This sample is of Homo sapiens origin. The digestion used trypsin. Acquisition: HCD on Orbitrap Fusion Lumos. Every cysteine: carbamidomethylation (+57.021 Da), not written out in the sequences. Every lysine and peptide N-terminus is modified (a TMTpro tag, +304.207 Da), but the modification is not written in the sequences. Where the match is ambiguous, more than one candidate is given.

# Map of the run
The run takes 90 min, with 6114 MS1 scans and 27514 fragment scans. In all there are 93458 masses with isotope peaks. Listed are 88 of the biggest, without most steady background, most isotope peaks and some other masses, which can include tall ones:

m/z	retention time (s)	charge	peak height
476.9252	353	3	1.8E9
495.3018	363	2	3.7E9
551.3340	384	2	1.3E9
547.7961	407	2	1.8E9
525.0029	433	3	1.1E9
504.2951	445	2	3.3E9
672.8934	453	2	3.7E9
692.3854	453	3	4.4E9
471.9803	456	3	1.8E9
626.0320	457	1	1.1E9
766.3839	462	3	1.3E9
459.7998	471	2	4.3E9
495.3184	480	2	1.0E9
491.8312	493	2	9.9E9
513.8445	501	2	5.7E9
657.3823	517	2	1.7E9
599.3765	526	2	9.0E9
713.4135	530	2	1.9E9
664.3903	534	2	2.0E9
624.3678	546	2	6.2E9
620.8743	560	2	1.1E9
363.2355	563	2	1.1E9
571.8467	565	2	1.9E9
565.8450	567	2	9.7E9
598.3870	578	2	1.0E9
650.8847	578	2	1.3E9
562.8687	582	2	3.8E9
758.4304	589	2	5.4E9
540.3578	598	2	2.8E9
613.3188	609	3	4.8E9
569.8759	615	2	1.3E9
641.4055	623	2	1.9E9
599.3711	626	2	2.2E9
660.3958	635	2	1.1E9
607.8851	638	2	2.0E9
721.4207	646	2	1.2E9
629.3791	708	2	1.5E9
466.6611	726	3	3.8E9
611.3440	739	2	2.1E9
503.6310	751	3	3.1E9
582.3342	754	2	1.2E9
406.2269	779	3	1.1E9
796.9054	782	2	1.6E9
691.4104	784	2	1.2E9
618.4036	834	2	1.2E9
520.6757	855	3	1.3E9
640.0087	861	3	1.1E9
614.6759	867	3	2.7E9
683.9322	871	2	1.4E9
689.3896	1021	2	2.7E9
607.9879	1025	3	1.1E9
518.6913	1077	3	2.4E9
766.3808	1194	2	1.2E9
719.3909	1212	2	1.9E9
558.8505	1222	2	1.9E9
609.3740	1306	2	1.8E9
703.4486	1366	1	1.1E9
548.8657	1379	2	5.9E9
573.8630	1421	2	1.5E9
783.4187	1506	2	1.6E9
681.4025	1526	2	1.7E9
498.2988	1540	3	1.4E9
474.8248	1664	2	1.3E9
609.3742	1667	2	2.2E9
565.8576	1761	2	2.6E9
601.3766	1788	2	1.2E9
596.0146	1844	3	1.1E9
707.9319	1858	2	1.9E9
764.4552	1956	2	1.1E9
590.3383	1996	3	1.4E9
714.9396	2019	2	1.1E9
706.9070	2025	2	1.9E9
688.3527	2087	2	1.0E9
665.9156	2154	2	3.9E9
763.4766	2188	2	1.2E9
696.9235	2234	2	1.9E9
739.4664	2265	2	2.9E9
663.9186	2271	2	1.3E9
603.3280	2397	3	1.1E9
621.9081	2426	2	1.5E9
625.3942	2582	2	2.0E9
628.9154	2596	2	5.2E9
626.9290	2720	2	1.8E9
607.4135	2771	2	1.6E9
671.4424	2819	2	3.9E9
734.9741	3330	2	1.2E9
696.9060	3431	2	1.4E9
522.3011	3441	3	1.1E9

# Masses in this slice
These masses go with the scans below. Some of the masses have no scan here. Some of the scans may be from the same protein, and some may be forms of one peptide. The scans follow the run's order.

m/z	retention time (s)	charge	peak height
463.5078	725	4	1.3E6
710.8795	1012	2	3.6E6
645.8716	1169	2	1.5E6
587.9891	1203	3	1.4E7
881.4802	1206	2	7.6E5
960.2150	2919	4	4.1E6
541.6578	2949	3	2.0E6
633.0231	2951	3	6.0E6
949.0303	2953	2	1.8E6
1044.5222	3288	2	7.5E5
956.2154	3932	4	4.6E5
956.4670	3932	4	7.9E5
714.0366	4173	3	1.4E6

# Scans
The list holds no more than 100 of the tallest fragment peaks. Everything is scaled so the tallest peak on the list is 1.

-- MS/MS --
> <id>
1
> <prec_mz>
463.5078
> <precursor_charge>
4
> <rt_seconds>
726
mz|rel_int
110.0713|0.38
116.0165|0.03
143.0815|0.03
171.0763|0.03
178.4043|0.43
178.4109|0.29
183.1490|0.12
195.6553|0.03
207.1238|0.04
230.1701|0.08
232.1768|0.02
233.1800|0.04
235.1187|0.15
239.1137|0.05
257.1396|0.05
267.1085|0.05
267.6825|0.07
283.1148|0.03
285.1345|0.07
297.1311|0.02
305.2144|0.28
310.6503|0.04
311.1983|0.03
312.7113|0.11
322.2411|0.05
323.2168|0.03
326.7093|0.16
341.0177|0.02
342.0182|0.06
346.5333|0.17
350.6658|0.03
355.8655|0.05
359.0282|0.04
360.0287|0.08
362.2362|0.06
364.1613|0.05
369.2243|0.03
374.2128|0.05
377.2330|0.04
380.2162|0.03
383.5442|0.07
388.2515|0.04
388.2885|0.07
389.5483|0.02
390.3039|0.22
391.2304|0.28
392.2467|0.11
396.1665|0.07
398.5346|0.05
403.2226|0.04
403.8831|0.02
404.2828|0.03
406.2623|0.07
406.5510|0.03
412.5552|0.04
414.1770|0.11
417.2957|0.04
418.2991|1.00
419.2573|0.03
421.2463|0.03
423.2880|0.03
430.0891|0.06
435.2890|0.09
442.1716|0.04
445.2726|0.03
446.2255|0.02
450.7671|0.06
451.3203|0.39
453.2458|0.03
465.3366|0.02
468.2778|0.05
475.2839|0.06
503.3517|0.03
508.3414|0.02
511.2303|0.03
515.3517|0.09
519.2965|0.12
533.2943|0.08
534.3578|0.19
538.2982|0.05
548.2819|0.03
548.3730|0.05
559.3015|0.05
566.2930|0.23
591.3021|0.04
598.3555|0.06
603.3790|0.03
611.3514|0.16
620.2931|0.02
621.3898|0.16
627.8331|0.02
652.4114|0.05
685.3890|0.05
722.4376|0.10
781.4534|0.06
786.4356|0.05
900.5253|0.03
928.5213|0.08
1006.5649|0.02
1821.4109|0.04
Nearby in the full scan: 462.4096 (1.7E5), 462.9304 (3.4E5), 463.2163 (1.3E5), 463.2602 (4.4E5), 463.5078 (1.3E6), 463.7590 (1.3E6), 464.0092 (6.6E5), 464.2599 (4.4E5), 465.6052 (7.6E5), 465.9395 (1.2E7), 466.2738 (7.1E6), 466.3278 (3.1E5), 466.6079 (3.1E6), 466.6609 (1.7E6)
Peak assignments: y1 +K (451.3203), y2 +M[Oxidation] (598.3555), y3 +S (685.3890), y4 +T (786.4356), y8(3+) (446.2255), b1 +I (418.2991), b2 +P (515.3517), b3 +H (652.4114), b3(2+) (326.7093), b4 +E (781.4534), b4(2+) (391.2304), b5 +F (928.5213), b6(2+) +H (533.2943), b6(3+) (355.8655), b7(3+) +T (389.5483), y2-CH4SO (534.3578), y3-CH4SO (621.3898), y4-CH4SO (722.4376), y5-H2O(2+) (453.2458), y6-CH4SO (1006.5649), y7-H2O(2+) (591.3021), a1 (390.3039), a5 (900.5253), int PHE (364.1613), int HEF-H2O (396.1665), int HEF (414.1770), int PHEF (511.2303), H immonium (110.0713), cleaved tag (305.2144)
Proposed sequence: IPHEFHTSM[Oxidation]K (near certain, 99%)
From: Synemin (SYNM, O15061)

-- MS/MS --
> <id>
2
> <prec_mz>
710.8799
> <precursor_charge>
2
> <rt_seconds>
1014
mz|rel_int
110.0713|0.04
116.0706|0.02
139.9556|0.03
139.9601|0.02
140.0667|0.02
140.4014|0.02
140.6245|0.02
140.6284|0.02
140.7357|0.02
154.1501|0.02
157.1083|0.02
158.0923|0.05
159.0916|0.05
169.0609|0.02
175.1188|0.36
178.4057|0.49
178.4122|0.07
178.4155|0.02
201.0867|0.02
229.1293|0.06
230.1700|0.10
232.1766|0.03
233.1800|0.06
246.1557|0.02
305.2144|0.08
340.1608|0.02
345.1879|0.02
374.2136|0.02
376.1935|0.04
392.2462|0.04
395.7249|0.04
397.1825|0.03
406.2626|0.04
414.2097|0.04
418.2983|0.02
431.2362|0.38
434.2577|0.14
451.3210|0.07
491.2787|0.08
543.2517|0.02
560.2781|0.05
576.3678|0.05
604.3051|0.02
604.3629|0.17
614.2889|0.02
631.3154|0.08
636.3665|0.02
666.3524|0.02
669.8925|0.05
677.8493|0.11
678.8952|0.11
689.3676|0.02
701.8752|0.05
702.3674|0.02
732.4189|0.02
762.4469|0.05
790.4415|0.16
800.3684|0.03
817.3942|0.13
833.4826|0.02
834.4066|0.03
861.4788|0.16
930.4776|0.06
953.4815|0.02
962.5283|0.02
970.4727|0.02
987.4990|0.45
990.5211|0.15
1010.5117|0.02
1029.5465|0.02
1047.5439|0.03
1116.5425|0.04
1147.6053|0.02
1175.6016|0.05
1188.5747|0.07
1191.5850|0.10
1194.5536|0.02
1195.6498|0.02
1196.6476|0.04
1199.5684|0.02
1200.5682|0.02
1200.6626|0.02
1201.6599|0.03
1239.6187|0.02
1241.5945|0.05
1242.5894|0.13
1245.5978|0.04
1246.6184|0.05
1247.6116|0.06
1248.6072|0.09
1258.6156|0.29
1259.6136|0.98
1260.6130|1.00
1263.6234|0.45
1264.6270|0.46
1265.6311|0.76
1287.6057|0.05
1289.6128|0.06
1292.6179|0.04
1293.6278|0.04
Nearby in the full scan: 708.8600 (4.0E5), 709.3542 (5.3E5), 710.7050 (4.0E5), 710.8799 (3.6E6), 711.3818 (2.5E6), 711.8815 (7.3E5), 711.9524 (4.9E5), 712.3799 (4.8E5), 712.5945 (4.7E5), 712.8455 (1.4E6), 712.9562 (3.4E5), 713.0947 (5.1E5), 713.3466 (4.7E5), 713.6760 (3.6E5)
Peak assignments: y1 +R (175.1188), y2 +A (246.1557), y3 +Q (374.2136), y4 +G (431.2362), y5 +E (560.2781), y6 +A (631.3154), y7 +W (817.3942), y8 +L (930.4776), y9 +G (987.4990), b1 +E (434.2577), b2 +G (491.2787), b3 +L (604.3629), b4 +W (790.4415), b5 +A (861.4788), b6 +E (990.5211), b7 +G (1047.5439), b8 +Q (1175.6016), y1-H2O (157.1083), y1-NH3 (158.0923), y2-NH3 (229.1293), y4-NH3 (414.2097), y5-NH3 (543.2517), y6-NH3 (614.2889), y7-NH3 (800.3684), y9-NH3 (970.4727), a1 (406.2626), a3 (576.3678), a4 (762.4469), a5 (833.4826), a6 (962.5283), a8 (1147.6053), p-H2O(2+) (701.8752), p-NH3(2+) (702.3674), W immonium (159.0916), cleaved tag (305.2144)
Proposed sequence: EGLWAEGQAR (near certain, 99%)
From: Synemin (SYNM, O15061)

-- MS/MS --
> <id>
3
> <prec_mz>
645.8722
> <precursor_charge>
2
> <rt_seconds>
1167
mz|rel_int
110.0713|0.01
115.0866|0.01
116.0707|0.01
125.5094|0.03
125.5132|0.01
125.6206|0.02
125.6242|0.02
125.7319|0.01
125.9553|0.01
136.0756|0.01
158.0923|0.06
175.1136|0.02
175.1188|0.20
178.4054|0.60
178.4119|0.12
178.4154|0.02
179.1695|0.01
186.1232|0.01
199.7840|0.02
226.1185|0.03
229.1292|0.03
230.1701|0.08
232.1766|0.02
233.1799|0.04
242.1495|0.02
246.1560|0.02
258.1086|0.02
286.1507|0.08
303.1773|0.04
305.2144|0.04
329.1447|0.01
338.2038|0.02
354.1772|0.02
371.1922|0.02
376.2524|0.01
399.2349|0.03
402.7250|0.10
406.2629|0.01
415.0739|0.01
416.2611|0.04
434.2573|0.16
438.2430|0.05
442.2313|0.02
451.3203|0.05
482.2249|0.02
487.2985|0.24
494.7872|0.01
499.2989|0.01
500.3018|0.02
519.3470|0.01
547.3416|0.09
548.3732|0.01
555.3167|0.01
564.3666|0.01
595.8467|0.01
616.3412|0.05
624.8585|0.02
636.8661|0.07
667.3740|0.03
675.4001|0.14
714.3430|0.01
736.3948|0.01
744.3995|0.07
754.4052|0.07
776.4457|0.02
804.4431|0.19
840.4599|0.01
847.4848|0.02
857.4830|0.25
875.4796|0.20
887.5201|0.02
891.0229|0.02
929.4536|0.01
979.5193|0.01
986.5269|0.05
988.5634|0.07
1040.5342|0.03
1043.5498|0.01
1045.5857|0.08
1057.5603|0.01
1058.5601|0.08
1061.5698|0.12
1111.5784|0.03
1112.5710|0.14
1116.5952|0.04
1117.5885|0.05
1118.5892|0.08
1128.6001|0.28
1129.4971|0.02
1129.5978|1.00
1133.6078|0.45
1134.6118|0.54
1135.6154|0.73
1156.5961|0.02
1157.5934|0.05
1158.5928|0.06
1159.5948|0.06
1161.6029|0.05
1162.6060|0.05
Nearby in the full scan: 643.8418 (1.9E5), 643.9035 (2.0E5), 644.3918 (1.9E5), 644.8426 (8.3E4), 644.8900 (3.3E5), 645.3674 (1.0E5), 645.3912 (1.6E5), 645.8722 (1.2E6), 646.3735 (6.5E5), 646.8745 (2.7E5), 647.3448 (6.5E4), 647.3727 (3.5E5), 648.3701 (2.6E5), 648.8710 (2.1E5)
Peak assignments: y1 +R (175.1188), y2 +A (246.1560), y3 +G (303.1773), y4 +L (416.2611), y5 +A (487.2985), y6 +E (616.3412), y7 +Q (744.3995), y8 +L (857.4830), b1 +E (434.2573), b2 +L (547.3416), b3 +Q (675.4001), b4 +E (804.4431), b5 +A (875.4796), b6 +L (988.5634), b7 +G (1045.5857), y1-NH3 (158.0923), y2-NH3 (229.1292), y3-NH3 (286.1507), y4-NH3 (399.2349), y8-NH3 (840.4599), a1 (406.2629), a2 (519.3470), a4 (776.4457), a5 (847.4848), p-H2O(2+) (636.8661), int ALG (242.1495), int QEA (329.1447), int LQE (371.1922), int LQEA (442.2313), cleaved tag (305.2144)
Proposed sequence: ELQEALGAR (near certain, 99%)
From: Synemin (SYNM, O15061)

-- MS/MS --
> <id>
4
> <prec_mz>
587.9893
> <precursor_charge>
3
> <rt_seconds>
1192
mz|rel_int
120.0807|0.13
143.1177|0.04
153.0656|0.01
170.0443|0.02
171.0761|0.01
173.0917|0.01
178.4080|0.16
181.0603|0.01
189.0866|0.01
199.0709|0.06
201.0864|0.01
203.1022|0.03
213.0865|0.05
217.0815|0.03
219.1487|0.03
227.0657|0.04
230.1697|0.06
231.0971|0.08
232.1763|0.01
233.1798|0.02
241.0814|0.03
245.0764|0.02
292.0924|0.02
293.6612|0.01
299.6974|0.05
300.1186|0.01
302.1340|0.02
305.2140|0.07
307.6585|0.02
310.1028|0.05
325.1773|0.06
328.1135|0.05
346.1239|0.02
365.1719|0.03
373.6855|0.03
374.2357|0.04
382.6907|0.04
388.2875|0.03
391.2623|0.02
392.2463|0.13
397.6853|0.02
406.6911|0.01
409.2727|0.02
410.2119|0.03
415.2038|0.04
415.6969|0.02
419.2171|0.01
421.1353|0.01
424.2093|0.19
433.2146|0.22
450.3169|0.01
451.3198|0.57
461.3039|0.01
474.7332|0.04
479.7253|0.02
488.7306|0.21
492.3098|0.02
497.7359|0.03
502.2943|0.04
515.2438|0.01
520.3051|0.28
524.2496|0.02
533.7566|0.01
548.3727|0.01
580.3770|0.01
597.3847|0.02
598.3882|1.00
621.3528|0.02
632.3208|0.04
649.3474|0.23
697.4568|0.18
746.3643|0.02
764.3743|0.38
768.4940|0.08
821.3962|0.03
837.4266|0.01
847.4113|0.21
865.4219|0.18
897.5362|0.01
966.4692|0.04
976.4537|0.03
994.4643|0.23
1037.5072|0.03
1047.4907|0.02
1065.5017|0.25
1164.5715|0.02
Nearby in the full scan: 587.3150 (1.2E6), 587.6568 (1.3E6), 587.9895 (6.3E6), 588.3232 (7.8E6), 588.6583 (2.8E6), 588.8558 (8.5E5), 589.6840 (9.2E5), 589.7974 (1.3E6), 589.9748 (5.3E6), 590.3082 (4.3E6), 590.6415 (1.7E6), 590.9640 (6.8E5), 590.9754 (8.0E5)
Peak assignments: y1 +K (451.3198), y2 +F (598.3882), y2(2+) (299.6974), y3 +V (697.4568), y4 +A (768.4940), y5 +E (897.5362), b1 +S (392.2463), b2 +Q (520.3051), b3 +E (649.3474), b4 +D (764.3743), b5 +T (865.4219), b6 +E (994.4643), b7 +A (1065.5017), b8 +V (1164.5715), y2-H2O (580.3770), b2-H2O (502.2943), b3-NH3 (632.3208), b4-H2O (746.3643), b5-H2O (847.4113), b6-H2O (976.4537), b7-H2O (1047.4907), a2 (492.3098), a3 (621.3528), a5 (837.4266), a6 (966.4692), a7 (1037.5072), int EA-CO (173.0917), int DT-CO (189.0866), int DT-H2O (199.0709), int EA (201.0864), int TE-CO (203.1022), int TE-H2O (213.0865), int DT (217.0815), int ED-H2O (227.0657), int TE (231.0971), int ED (245.0764), int TEA (302.1340), int EDT-H2O (328.1135), int EDT (346.1239), F immonium (120.0807), cleaved tag (305.2140)
Proposed sequence: SQEDTEAVFK (near certain, 99%)
From: U3 small nucleolar RNA-associated protein 6 homolog (UTP6, Q9NYH9)

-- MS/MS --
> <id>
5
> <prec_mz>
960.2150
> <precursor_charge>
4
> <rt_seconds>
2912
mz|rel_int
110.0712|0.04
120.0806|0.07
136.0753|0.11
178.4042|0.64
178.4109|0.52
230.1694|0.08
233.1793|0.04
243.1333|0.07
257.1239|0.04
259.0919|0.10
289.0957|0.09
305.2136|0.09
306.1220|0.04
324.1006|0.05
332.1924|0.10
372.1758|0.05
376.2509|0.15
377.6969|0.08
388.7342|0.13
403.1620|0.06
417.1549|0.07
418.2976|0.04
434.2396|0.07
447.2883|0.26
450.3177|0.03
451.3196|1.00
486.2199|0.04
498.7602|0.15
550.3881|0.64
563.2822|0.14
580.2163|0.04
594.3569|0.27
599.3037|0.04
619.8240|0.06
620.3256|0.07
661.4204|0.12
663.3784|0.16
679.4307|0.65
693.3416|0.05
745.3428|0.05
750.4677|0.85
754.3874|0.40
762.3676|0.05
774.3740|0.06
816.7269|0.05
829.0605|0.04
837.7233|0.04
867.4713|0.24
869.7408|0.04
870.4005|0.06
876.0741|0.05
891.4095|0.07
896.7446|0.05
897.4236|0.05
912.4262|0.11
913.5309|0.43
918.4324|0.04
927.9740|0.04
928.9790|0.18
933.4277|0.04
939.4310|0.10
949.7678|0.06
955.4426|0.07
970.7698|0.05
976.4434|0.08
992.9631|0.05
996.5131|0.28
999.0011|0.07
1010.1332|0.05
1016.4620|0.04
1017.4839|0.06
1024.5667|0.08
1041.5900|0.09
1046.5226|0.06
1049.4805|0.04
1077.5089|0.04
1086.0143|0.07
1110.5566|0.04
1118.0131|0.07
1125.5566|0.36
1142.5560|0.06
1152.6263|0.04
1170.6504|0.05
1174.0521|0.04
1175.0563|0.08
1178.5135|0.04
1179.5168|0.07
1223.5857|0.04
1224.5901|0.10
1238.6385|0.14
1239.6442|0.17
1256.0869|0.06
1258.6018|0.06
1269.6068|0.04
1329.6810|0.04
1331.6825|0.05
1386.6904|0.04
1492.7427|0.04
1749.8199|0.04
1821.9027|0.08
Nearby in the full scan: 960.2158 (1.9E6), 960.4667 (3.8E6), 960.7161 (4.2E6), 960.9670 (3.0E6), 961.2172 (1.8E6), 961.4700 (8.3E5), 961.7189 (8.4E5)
Peak assignments: y1 +K (451.3196), y2 +V (550.3881), y3 +E (679.4307), y4 +A (750.4677), y5 +Y (913.5309), y6 +Q (1041.5900), y8 +CQ (1329.6810), y9 +Y (1492.7427), b1 +A (376.2509), b2 +A (447.2883), b3 +F (594.3569), b4 +C (754.3874), b5 +L (867.4713), b6 +E (996.5131), b7 +E (1125.5566), b8 +L (1238.6385), y3-H2O (661.4204), y6-NH3 (1024.5667), y7-NH3 (1152.6263), int LE (243.1333), int QQ (257.1239), int EE (259.0919), int CQ (289.0957), int YC (324.1006), int LEE (372.1758), int CLE (403.1620), int CQQ (417.1549), int PHNH (486.2199), int YCQQ (580.2163), int PHNHL (599.3037), int PHNHLY (762.3676), H immonium (110.0712), F immonium (120.0806), Y immonium (136.0753), cleaved tag (305.2136), b8+i (1239.6442)
Proposed sequence: AAFCLEELM[Oxidation]M[Oxidation]TNPHNHLYCQQYAEVK (near certain, 99%)
From: ER membrane protein complex subunit 2 (EMC2, Q15006)

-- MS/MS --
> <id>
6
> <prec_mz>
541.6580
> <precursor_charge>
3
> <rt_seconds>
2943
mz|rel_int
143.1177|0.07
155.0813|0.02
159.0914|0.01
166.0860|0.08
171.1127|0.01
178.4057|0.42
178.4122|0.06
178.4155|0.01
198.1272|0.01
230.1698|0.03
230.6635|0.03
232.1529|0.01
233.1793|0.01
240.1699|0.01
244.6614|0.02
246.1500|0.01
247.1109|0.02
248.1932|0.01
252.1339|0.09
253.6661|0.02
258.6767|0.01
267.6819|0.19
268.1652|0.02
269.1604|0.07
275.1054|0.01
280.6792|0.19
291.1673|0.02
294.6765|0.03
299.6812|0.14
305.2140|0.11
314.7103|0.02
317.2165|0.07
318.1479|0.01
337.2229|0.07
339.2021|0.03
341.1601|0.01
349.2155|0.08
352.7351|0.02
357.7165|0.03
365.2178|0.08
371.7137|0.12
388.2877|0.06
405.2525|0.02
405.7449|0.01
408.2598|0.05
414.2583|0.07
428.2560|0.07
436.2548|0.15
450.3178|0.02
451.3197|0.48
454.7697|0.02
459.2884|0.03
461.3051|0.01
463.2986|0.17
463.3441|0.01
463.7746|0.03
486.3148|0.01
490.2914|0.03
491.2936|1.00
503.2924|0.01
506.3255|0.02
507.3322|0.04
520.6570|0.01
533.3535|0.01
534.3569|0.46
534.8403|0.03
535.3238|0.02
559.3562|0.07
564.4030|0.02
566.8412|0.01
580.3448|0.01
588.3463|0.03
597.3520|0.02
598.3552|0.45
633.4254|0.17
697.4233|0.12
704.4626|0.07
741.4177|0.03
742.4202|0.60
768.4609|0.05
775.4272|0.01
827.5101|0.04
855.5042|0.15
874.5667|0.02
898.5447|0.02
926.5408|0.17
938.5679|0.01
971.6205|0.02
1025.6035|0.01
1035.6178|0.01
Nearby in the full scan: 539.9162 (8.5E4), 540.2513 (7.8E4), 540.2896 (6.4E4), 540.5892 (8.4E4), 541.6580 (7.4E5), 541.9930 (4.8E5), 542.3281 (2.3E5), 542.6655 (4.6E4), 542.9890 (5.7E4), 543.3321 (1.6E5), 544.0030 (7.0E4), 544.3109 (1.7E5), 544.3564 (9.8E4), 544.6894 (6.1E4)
Peak assignments: y1 +K (451.3197), y2 +M[Oxidation] (598.3552), y2(2+) (299.6812), y3 +V (697.4233), y3(2+) (349.2155), y4 +A (768.4609), y6 +GL (938.5679), y7 +P (1035.6178), y8(2+) +P (566.8412), b1 +W (491.2936), b2 +P (588.3463), b4 +PG (742.4202), b5 +L (855.5042), b6 +A (926.5408), b7 +V (1025.6035), y2-CH4SO (534.3569), y2-H2O (580.3448), y2-CH4SO(2+) (267.6819), y2-NH3(2+) (291.1673), y3-CH4SO (633.4254), y3-CH4SO(2+) (317.2165), y4-CH4SO (704.4626), y6-CH4SO (874.5667), y7-CH4SO (971.6205), y8-CH4SO(2+) (534.8403), a1 (463.2986), a5 (827.5101), a6 (898.5447), int GL-CO (143.1177), int PG (155.0813), int GL (171.1127), int VM[Oxidation] (247.1109), int PPG (252.1339), int PGL (268.1652), int AVM[Oxidation] (318.1479), int PGLA (339.2021), int PPGL (365.2178), int PPGLA (436.2548), int PPGLAV (535.3238), W immonium (159.0914), cleaved tag (305.2140)
Proposed sequence: WPPGLAVM[Oxidation]K (near certain, 99%)
From: E3 ubiquitin-protein ligase RAD18 (RAD18, Q9NS91)

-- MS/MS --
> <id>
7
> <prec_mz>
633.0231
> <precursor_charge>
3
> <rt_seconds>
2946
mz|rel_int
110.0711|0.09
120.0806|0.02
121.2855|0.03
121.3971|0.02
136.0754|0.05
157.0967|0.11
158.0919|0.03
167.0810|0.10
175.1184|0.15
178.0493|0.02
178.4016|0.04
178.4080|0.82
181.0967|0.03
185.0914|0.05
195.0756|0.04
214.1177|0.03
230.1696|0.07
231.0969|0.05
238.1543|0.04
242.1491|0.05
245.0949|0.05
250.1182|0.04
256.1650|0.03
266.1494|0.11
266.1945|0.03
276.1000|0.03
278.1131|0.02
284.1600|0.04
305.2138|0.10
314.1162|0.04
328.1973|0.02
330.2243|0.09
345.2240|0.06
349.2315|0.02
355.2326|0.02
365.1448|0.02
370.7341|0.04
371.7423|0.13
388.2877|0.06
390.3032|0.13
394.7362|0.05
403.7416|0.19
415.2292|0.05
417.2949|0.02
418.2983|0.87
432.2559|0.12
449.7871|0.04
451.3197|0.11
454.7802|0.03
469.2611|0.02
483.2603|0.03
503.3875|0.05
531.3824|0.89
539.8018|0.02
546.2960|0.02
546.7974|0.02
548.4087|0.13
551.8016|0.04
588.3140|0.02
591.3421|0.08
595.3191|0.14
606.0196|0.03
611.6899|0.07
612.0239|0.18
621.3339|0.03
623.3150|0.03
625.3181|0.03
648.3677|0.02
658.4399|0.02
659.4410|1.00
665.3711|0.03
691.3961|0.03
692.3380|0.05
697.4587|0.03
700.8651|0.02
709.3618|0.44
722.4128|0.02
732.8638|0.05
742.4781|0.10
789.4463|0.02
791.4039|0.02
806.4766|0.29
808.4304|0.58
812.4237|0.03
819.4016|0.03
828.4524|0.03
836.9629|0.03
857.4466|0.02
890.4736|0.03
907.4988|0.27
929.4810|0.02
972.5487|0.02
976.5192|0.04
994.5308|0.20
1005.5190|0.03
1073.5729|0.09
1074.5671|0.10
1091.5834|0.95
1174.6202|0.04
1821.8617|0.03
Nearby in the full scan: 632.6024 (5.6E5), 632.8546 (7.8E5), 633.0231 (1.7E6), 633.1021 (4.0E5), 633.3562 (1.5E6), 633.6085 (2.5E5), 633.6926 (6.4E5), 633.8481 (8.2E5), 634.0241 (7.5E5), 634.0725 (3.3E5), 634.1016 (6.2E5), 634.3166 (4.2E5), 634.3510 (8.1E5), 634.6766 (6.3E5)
Peak assignments: y1 +R (175.1184), y3 +GL (345.2240), y4 +S (432.2559), y5 +Y (595.3191), y6 +N (709.3618), y7 +V (808.4304), y8 +V (907.4988), y9 +S (994.5308), y10 +P (1091.5834), y10(2+) (546.2960), b1 +L (418.2983), b2 +L (531.3824), b3 +Q (659.4410), b4 +M[Oxidation] (806.4766), y1-NH3 (158.0919), y3-NH3 (328.1973), y4-NH3 (415.2292), y6-NH3 (692.3380), y7-NH3 (791.4039), y8-NH3 (890.4736), y9-H2O (976.5192), y10-H2O (1073.5729), y11-CH4SO (1174.6202), b4-CH4SO (742.4781), b4-NH3 (789.4463), b6-H2O (972.5487), a1 (390.3032), a2 (503.3875), p-CH4SO(3+) (611.6899), int PS-CO (157.0967), int PS-H2O (167.0810), int PS (185.0914), int VN (214.1177), int LQ (242.1491), int M[Oxidation]P (245.0949), int NY-CO (250.1182), int PSV-H2O (266.1494), int QM[Oxidation] (276.1000), int NY (278.1131), int PSV (284.1600), int NYS (365.1448), Y immonium (136.0754), cleaved tag (305.2138), y10(2+)+i (546.7974), y10-H2O+i (1074.5671)
Proposed sequence: LLQM[Oxidation]PSVVNYSGLR (near certain, 99%)
From: Inverted formin-2 (INF2, Q27J81)

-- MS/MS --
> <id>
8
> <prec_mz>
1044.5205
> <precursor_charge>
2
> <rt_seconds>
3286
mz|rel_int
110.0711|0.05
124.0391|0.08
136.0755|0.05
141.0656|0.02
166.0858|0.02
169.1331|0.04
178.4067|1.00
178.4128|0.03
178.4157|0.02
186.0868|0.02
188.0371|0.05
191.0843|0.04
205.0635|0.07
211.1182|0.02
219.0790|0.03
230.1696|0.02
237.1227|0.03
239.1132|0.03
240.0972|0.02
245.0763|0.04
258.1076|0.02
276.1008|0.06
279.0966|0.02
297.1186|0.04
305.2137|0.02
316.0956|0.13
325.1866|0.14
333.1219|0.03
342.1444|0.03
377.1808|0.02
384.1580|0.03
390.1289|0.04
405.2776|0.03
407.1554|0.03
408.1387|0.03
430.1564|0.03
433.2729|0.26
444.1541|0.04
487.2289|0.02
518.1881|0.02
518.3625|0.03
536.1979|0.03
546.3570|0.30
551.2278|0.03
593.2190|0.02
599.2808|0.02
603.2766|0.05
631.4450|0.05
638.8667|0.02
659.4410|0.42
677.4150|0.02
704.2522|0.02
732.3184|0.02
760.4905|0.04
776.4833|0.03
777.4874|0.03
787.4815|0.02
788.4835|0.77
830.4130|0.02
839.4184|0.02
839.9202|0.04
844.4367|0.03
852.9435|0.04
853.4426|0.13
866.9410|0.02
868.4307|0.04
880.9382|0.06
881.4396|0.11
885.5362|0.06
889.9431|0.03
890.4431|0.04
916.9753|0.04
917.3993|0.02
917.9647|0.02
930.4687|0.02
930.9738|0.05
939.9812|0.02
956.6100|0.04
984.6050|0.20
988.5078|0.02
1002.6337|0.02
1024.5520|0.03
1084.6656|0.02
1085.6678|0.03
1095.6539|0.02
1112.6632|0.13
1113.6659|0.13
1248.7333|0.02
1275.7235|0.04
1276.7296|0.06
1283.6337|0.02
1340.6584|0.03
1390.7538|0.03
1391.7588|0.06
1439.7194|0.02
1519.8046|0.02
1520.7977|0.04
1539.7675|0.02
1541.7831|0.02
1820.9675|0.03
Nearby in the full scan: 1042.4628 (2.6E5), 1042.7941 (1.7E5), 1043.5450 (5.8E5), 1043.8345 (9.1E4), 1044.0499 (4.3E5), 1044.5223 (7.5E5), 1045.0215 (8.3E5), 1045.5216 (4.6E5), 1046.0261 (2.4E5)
Peak assignments: y1 +F (166.0858), y2 +A (237.1227), y3 +M[Oxidation] (384.1580), b1 +Q (433.2729), b2 +L (546.3570), b3 +I (659.4410), b4 +E (788.4835), b5 +P (885.5362), b6 +V (984.6050), b7 +Q (1112.6632), b8 +Y (1275.7235), b9 +D (1390.7538), b10 +E (1519.8046), y4-CH4SO (377.1808), a1 (405.2776), a2 (518.3625), a3 (631.4450), a4 (760.4905), a6 (956.6100), a7 (1084.6656), int GM[Oxidation]A (276.1008), int PVQ (325.1866), int QGM[Oxidation] (333.1219), int YDE-H2O (390.1289), int QYD (407.1554), int YDE (408.1387), int DEQG (430.1564), int QYDE (536.1979), int PVQYD (603.2766), int PVQYDE (732.3184), Y immonium (136.0755), cleaved tag (305.2137), b7+i (1113.6659)
Proposed sequence: QLIEPVQYDEQGM[Oxidation]AF (near certain, 99%)
From: Small ribosomal subunit protein uS9m (MRPS9, P82933)

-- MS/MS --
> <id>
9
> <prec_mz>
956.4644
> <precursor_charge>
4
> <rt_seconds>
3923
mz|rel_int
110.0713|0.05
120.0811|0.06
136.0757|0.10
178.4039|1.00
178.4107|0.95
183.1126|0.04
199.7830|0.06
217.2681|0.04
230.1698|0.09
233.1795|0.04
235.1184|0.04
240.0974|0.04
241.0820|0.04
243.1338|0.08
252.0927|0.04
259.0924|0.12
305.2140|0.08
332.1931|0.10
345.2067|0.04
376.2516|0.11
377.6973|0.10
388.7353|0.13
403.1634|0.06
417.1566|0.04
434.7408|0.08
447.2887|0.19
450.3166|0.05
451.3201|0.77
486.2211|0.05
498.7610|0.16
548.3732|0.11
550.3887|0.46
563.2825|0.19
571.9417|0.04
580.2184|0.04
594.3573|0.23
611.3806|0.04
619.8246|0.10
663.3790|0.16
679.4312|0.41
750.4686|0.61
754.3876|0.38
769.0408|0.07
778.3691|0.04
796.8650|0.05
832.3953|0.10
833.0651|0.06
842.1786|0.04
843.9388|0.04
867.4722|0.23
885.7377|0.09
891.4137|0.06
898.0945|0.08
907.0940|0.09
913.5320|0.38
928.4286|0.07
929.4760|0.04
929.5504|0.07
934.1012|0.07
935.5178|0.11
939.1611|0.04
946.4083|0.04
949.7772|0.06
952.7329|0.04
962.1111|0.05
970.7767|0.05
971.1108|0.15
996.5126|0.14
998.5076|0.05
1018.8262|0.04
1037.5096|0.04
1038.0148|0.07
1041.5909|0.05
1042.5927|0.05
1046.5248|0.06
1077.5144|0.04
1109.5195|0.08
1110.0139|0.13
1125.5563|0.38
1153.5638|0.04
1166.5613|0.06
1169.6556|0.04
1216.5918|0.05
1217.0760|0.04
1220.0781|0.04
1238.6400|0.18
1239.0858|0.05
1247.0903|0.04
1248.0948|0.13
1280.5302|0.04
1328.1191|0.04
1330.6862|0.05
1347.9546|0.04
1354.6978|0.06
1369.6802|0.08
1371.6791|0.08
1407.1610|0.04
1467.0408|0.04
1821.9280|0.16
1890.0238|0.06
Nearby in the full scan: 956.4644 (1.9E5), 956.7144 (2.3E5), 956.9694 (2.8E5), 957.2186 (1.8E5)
Peak assignments: y1 +K (451.3201), y2 +V (550.3887), y3 +E (679.4312), y4 +A (750.4686), y5 +Y (913.5320), y6 +Q (1041.5909), y7 +Q (1169.6556), y16(2+) (1153.5638), b1 +A (376.2516), b2 +A (447.2887), b3 +F (594.3573), b4 +C (754.3876), b5 +L (867.4722), b6 +E (996.5126), b7 +E (1125.5563), b8 +L (1238.6400), b9 +M (1369.6802), b18(2+) (1247.0903), y14-NH3(2+) (1037.5096), int PH (235.1184), int EE-H2O (241.0820), int LE (243.1338), int EE (259.0924), int CLE (403.1634), int CQQ (417.1566), int PHNH (486.2211), int YCQQ (580.2184), H immonium (110.0713), F immonium (120.0811), Y immonium (136.0757), cleaved tag (305.2140), y14-NH3(2+)+i (1038.0148), y6+i (1042.5927)
Proposed sequence: AAFCLEELMM[Oxidation]TNPHNHLYCQQYAEVK isolated at M+1 (long shot, 35%); AAFCLEELMM[Oxidation]TNPHN[Deamidated]HLYCQQYAEVK (long shot, 35%); AAFCLEELMM[Oxidation]TN[Deamidated]PHNHLYCQQYAEVK (long shot, 5%); anything else (long shot, 25%)
From: ER membrane protein complex subunit 2 (EMC2, Q15006), if the peptide is right

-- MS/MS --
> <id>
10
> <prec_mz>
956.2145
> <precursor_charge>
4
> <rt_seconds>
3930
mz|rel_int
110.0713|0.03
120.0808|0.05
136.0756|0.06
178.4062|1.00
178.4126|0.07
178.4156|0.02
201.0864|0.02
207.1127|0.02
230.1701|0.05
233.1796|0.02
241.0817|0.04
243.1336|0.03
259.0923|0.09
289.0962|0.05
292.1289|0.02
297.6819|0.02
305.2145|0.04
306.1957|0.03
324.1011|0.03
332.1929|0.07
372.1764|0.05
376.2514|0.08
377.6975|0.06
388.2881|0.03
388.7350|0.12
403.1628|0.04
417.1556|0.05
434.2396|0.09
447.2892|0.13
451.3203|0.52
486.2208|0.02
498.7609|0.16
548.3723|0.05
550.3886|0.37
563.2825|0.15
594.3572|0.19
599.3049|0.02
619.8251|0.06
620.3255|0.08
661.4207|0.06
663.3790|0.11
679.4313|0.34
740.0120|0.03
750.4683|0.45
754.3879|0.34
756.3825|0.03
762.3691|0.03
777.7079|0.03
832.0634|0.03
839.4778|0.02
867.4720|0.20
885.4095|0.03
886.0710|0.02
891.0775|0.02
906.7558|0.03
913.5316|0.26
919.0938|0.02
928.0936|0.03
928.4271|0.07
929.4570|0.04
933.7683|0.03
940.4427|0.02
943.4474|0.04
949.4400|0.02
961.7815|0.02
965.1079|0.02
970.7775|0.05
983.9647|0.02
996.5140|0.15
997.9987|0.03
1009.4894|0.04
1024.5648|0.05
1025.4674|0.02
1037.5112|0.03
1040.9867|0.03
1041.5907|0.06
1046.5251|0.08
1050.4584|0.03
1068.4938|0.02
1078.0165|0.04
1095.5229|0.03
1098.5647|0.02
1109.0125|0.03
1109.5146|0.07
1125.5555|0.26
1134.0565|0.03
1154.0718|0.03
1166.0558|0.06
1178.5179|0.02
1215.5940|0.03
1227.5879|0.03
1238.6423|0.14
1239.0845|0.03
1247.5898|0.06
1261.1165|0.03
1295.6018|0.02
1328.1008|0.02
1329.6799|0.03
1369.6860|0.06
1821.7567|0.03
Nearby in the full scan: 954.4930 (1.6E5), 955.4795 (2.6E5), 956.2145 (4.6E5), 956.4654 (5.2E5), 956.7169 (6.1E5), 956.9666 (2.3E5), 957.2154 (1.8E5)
Compared with scan 5, this peptide measures about 16.00 Da lighter. Shared peaks include scan 5's b8, y1, y2, y3, y4, y5, y6 and y8.
Peak assignments: y1 +K (451.3203), y2 +V (550.3886), y3 +E (679.4313), y4 +A (750.4683), y5 +Y (913.5316), y6 +Q (1041.5907), y8 +CQ (1329.6799), b1 +A (376.2514), b2 +A (447.2892), b3 +F (594.3572), b4 +C (754.3879), b5 +L (867.4720), b6 +E (996.5140), b7 +E (1125.5555), b8 +L (1238.6423), b9 +M (1369.6860), b16(2+) (1109.0125), y3-H2O (661.4207), y6-NH3 (1024.5648), y14-NH3(2+) (1037.5112), a5 (839.4778), int AE (201.0864), int EE-H2O (241.0817), int LE (243.1336), int EE (259.0923), int CQ (289.0962), int QY (292.1289), int YC (324.1011), int LEE (372.1764), int CLE (403.1628), int CQQ (417.1556), int PHNH (486.2208), int PHNHL (599.3049), int PHNHLY (762.3691), H immonium (110.0713), F immonium (120.0808), Y immonium (136.0756), cleaved tag (305.2145), b16(2+)+i (1109.5146)
Proposed sequence: AAFCLEELMM[Oxidation]TNPHNHLYCQQYAEVK (very likely, 90%); AAFCLEELM[Oxidation]MTNPHNHLYCQQYAEVK (long shot, 5%)
Positional isomers that this scan does not fully resolve.
From: ER membrane protein complex subunit 2 (EMC2, Q15006)

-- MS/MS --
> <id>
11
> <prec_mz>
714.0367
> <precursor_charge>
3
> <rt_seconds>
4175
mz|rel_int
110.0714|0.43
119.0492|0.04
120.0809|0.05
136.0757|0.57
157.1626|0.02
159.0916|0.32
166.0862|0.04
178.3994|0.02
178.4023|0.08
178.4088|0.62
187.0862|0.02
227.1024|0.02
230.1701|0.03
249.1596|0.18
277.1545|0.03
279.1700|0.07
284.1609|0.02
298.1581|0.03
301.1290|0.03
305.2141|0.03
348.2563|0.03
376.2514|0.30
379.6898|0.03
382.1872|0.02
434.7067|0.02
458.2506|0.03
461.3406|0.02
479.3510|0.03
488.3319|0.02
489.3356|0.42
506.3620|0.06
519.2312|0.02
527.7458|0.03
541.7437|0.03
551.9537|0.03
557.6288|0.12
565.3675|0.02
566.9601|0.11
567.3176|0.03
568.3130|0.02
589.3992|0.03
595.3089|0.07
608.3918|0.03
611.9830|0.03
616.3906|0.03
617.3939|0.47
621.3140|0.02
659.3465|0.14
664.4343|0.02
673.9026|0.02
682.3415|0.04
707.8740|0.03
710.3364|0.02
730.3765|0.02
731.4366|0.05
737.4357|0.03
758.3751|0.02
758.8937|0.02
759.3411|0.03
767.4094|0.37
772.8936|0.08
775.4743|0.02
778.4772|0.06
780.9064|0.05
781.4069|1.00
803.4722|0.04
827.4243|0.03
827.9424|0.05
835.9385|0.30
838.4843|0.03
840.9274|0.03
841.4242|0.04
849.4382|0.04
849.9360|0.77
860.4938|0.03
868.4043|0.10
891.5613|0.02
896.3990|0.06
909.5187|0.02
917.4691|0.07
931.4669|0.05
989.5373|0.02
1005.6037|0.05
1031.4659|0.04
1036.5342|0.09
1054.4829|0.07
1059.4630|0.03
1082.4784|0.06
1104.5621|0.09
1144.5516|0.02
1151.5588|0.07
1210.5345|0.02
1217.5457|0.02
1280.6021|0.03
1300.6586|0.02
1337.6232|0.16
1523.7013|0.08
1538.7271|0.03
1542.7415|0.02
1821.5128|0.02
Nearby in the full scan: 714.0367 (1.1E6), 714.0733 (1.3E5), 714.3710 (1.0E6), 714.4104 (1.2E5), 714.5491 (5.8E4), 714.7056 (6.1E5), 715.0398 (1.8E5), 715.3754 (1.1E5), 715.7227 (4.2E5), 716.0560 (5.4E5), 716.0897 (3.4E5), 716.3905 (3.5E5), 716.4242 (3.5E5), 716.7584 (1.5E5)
Peak assignments: y1 +F (166.0862), y2 +L (279.1700), y8 (1036.5342), y9 +D (1151.5588), y10 +E (1280.6021), y11 +G (1337.6232), y12 +W (1523.7013), b1 +A (376.2514), b2 +I (489.3356), b3 +Q (617.3939), b4 +W (803.4722), b5 +G (860.4938), b6 +E (989.5373), b7 +D (1104.5621), b9(2+) +GR (659.3465), b10(2+) +P (707.8740), b11(2+) +F (781.4069), b12(2+) +H (849.9360), b13(2+) +Y (931.4669), b8-NH3 (1144.5516), b9-NH3 (1300.6586), b11-NH3(2+) (772.8936), b12-H2O(2+) (840.9274), b12-NH3(2+) (841.4242), a1 (348.2563), a2 (461.3406), a3 (589.3992), a4 (775.4743), int YL-CO (249.1596), int YL (277.1545), int HY (301.1290), int PFH (382.1872), int GRPF (458.2506), H immonium (110.0714), F immonium (120.0809), Y immonium (136.0757), W immonium (159.0916), cleaved tag (305.2141)
Proposed sequence: AIQWGEDGRPFHYLF (near certain, 99%)
From: Small ribosomal subunit protein uS9m (MRPS9, P82933)

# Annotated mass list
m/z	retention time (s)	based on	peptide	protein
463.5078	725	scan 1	IPHEFHTSM[Oxidation]K	SYNM
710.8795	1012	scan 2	EGLWAEGQAR	SYNM
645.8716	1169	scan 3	ELQEALGAR	SYNM
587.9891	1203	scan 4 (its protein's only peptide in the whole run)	SQEDTEAVFK	UTP6 (rests on one peptide)
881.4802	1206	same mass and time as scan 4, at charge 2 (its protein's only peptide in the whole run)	SQEDTEAVFK	UTP6 (rests on one peptide)
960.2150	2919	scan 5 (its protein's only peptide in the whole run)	AAFCLEELM[Oxidation]M[Oxidation]TNPHNHLYCQQYAEVK	EMC2 (rests on one peptide)
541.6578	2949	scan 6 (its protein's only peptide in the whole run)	WPPGLAVM[Oxidation]K	RAD18 (rests on one peptide)
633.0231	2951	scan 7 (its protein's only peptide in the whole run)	LLQM[Oxidation]PSVVNYSGLR	INF2 (rests on one peptide)
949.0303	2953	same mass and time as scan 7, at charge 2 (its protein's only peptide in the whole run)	LLQM[Oxidation]PSVVNYSGLR	INF2 (rests on one peptide)
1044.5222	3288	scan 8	QLIEPVQYDEQGM[Oxidation]AF	MRPS9
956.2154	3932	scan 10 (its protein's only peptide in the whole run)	AAFCLEELMM[Oxidation]TNPHNHLYCQQYAEVK (site uncertain)	EMC2 (rests on one peptide)
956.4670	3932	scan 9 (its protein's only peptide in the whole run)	AAFCLEELMM[Oxidation]TNPHNHLYCQQYAEVK isolated at M+1 (only a guess)	EMC2, if the peptide is right (rests on one peptide)
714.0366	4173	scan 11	AIQWGEDGRPFHYLF	MRPS9

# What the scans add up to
- Scans 1, 2 and 3: 3 peptides of Synemin (SYNM, O15061). These scans cover residues 50-59, 119-127 and 929-938 of its 1565 residues.
- Scans 8 and 11: 2 peptides of Small ribosomal subunit protein uS9m (MRPS9, P82933). These scans cover residues 137-151 and 255-269 of its 396 residues.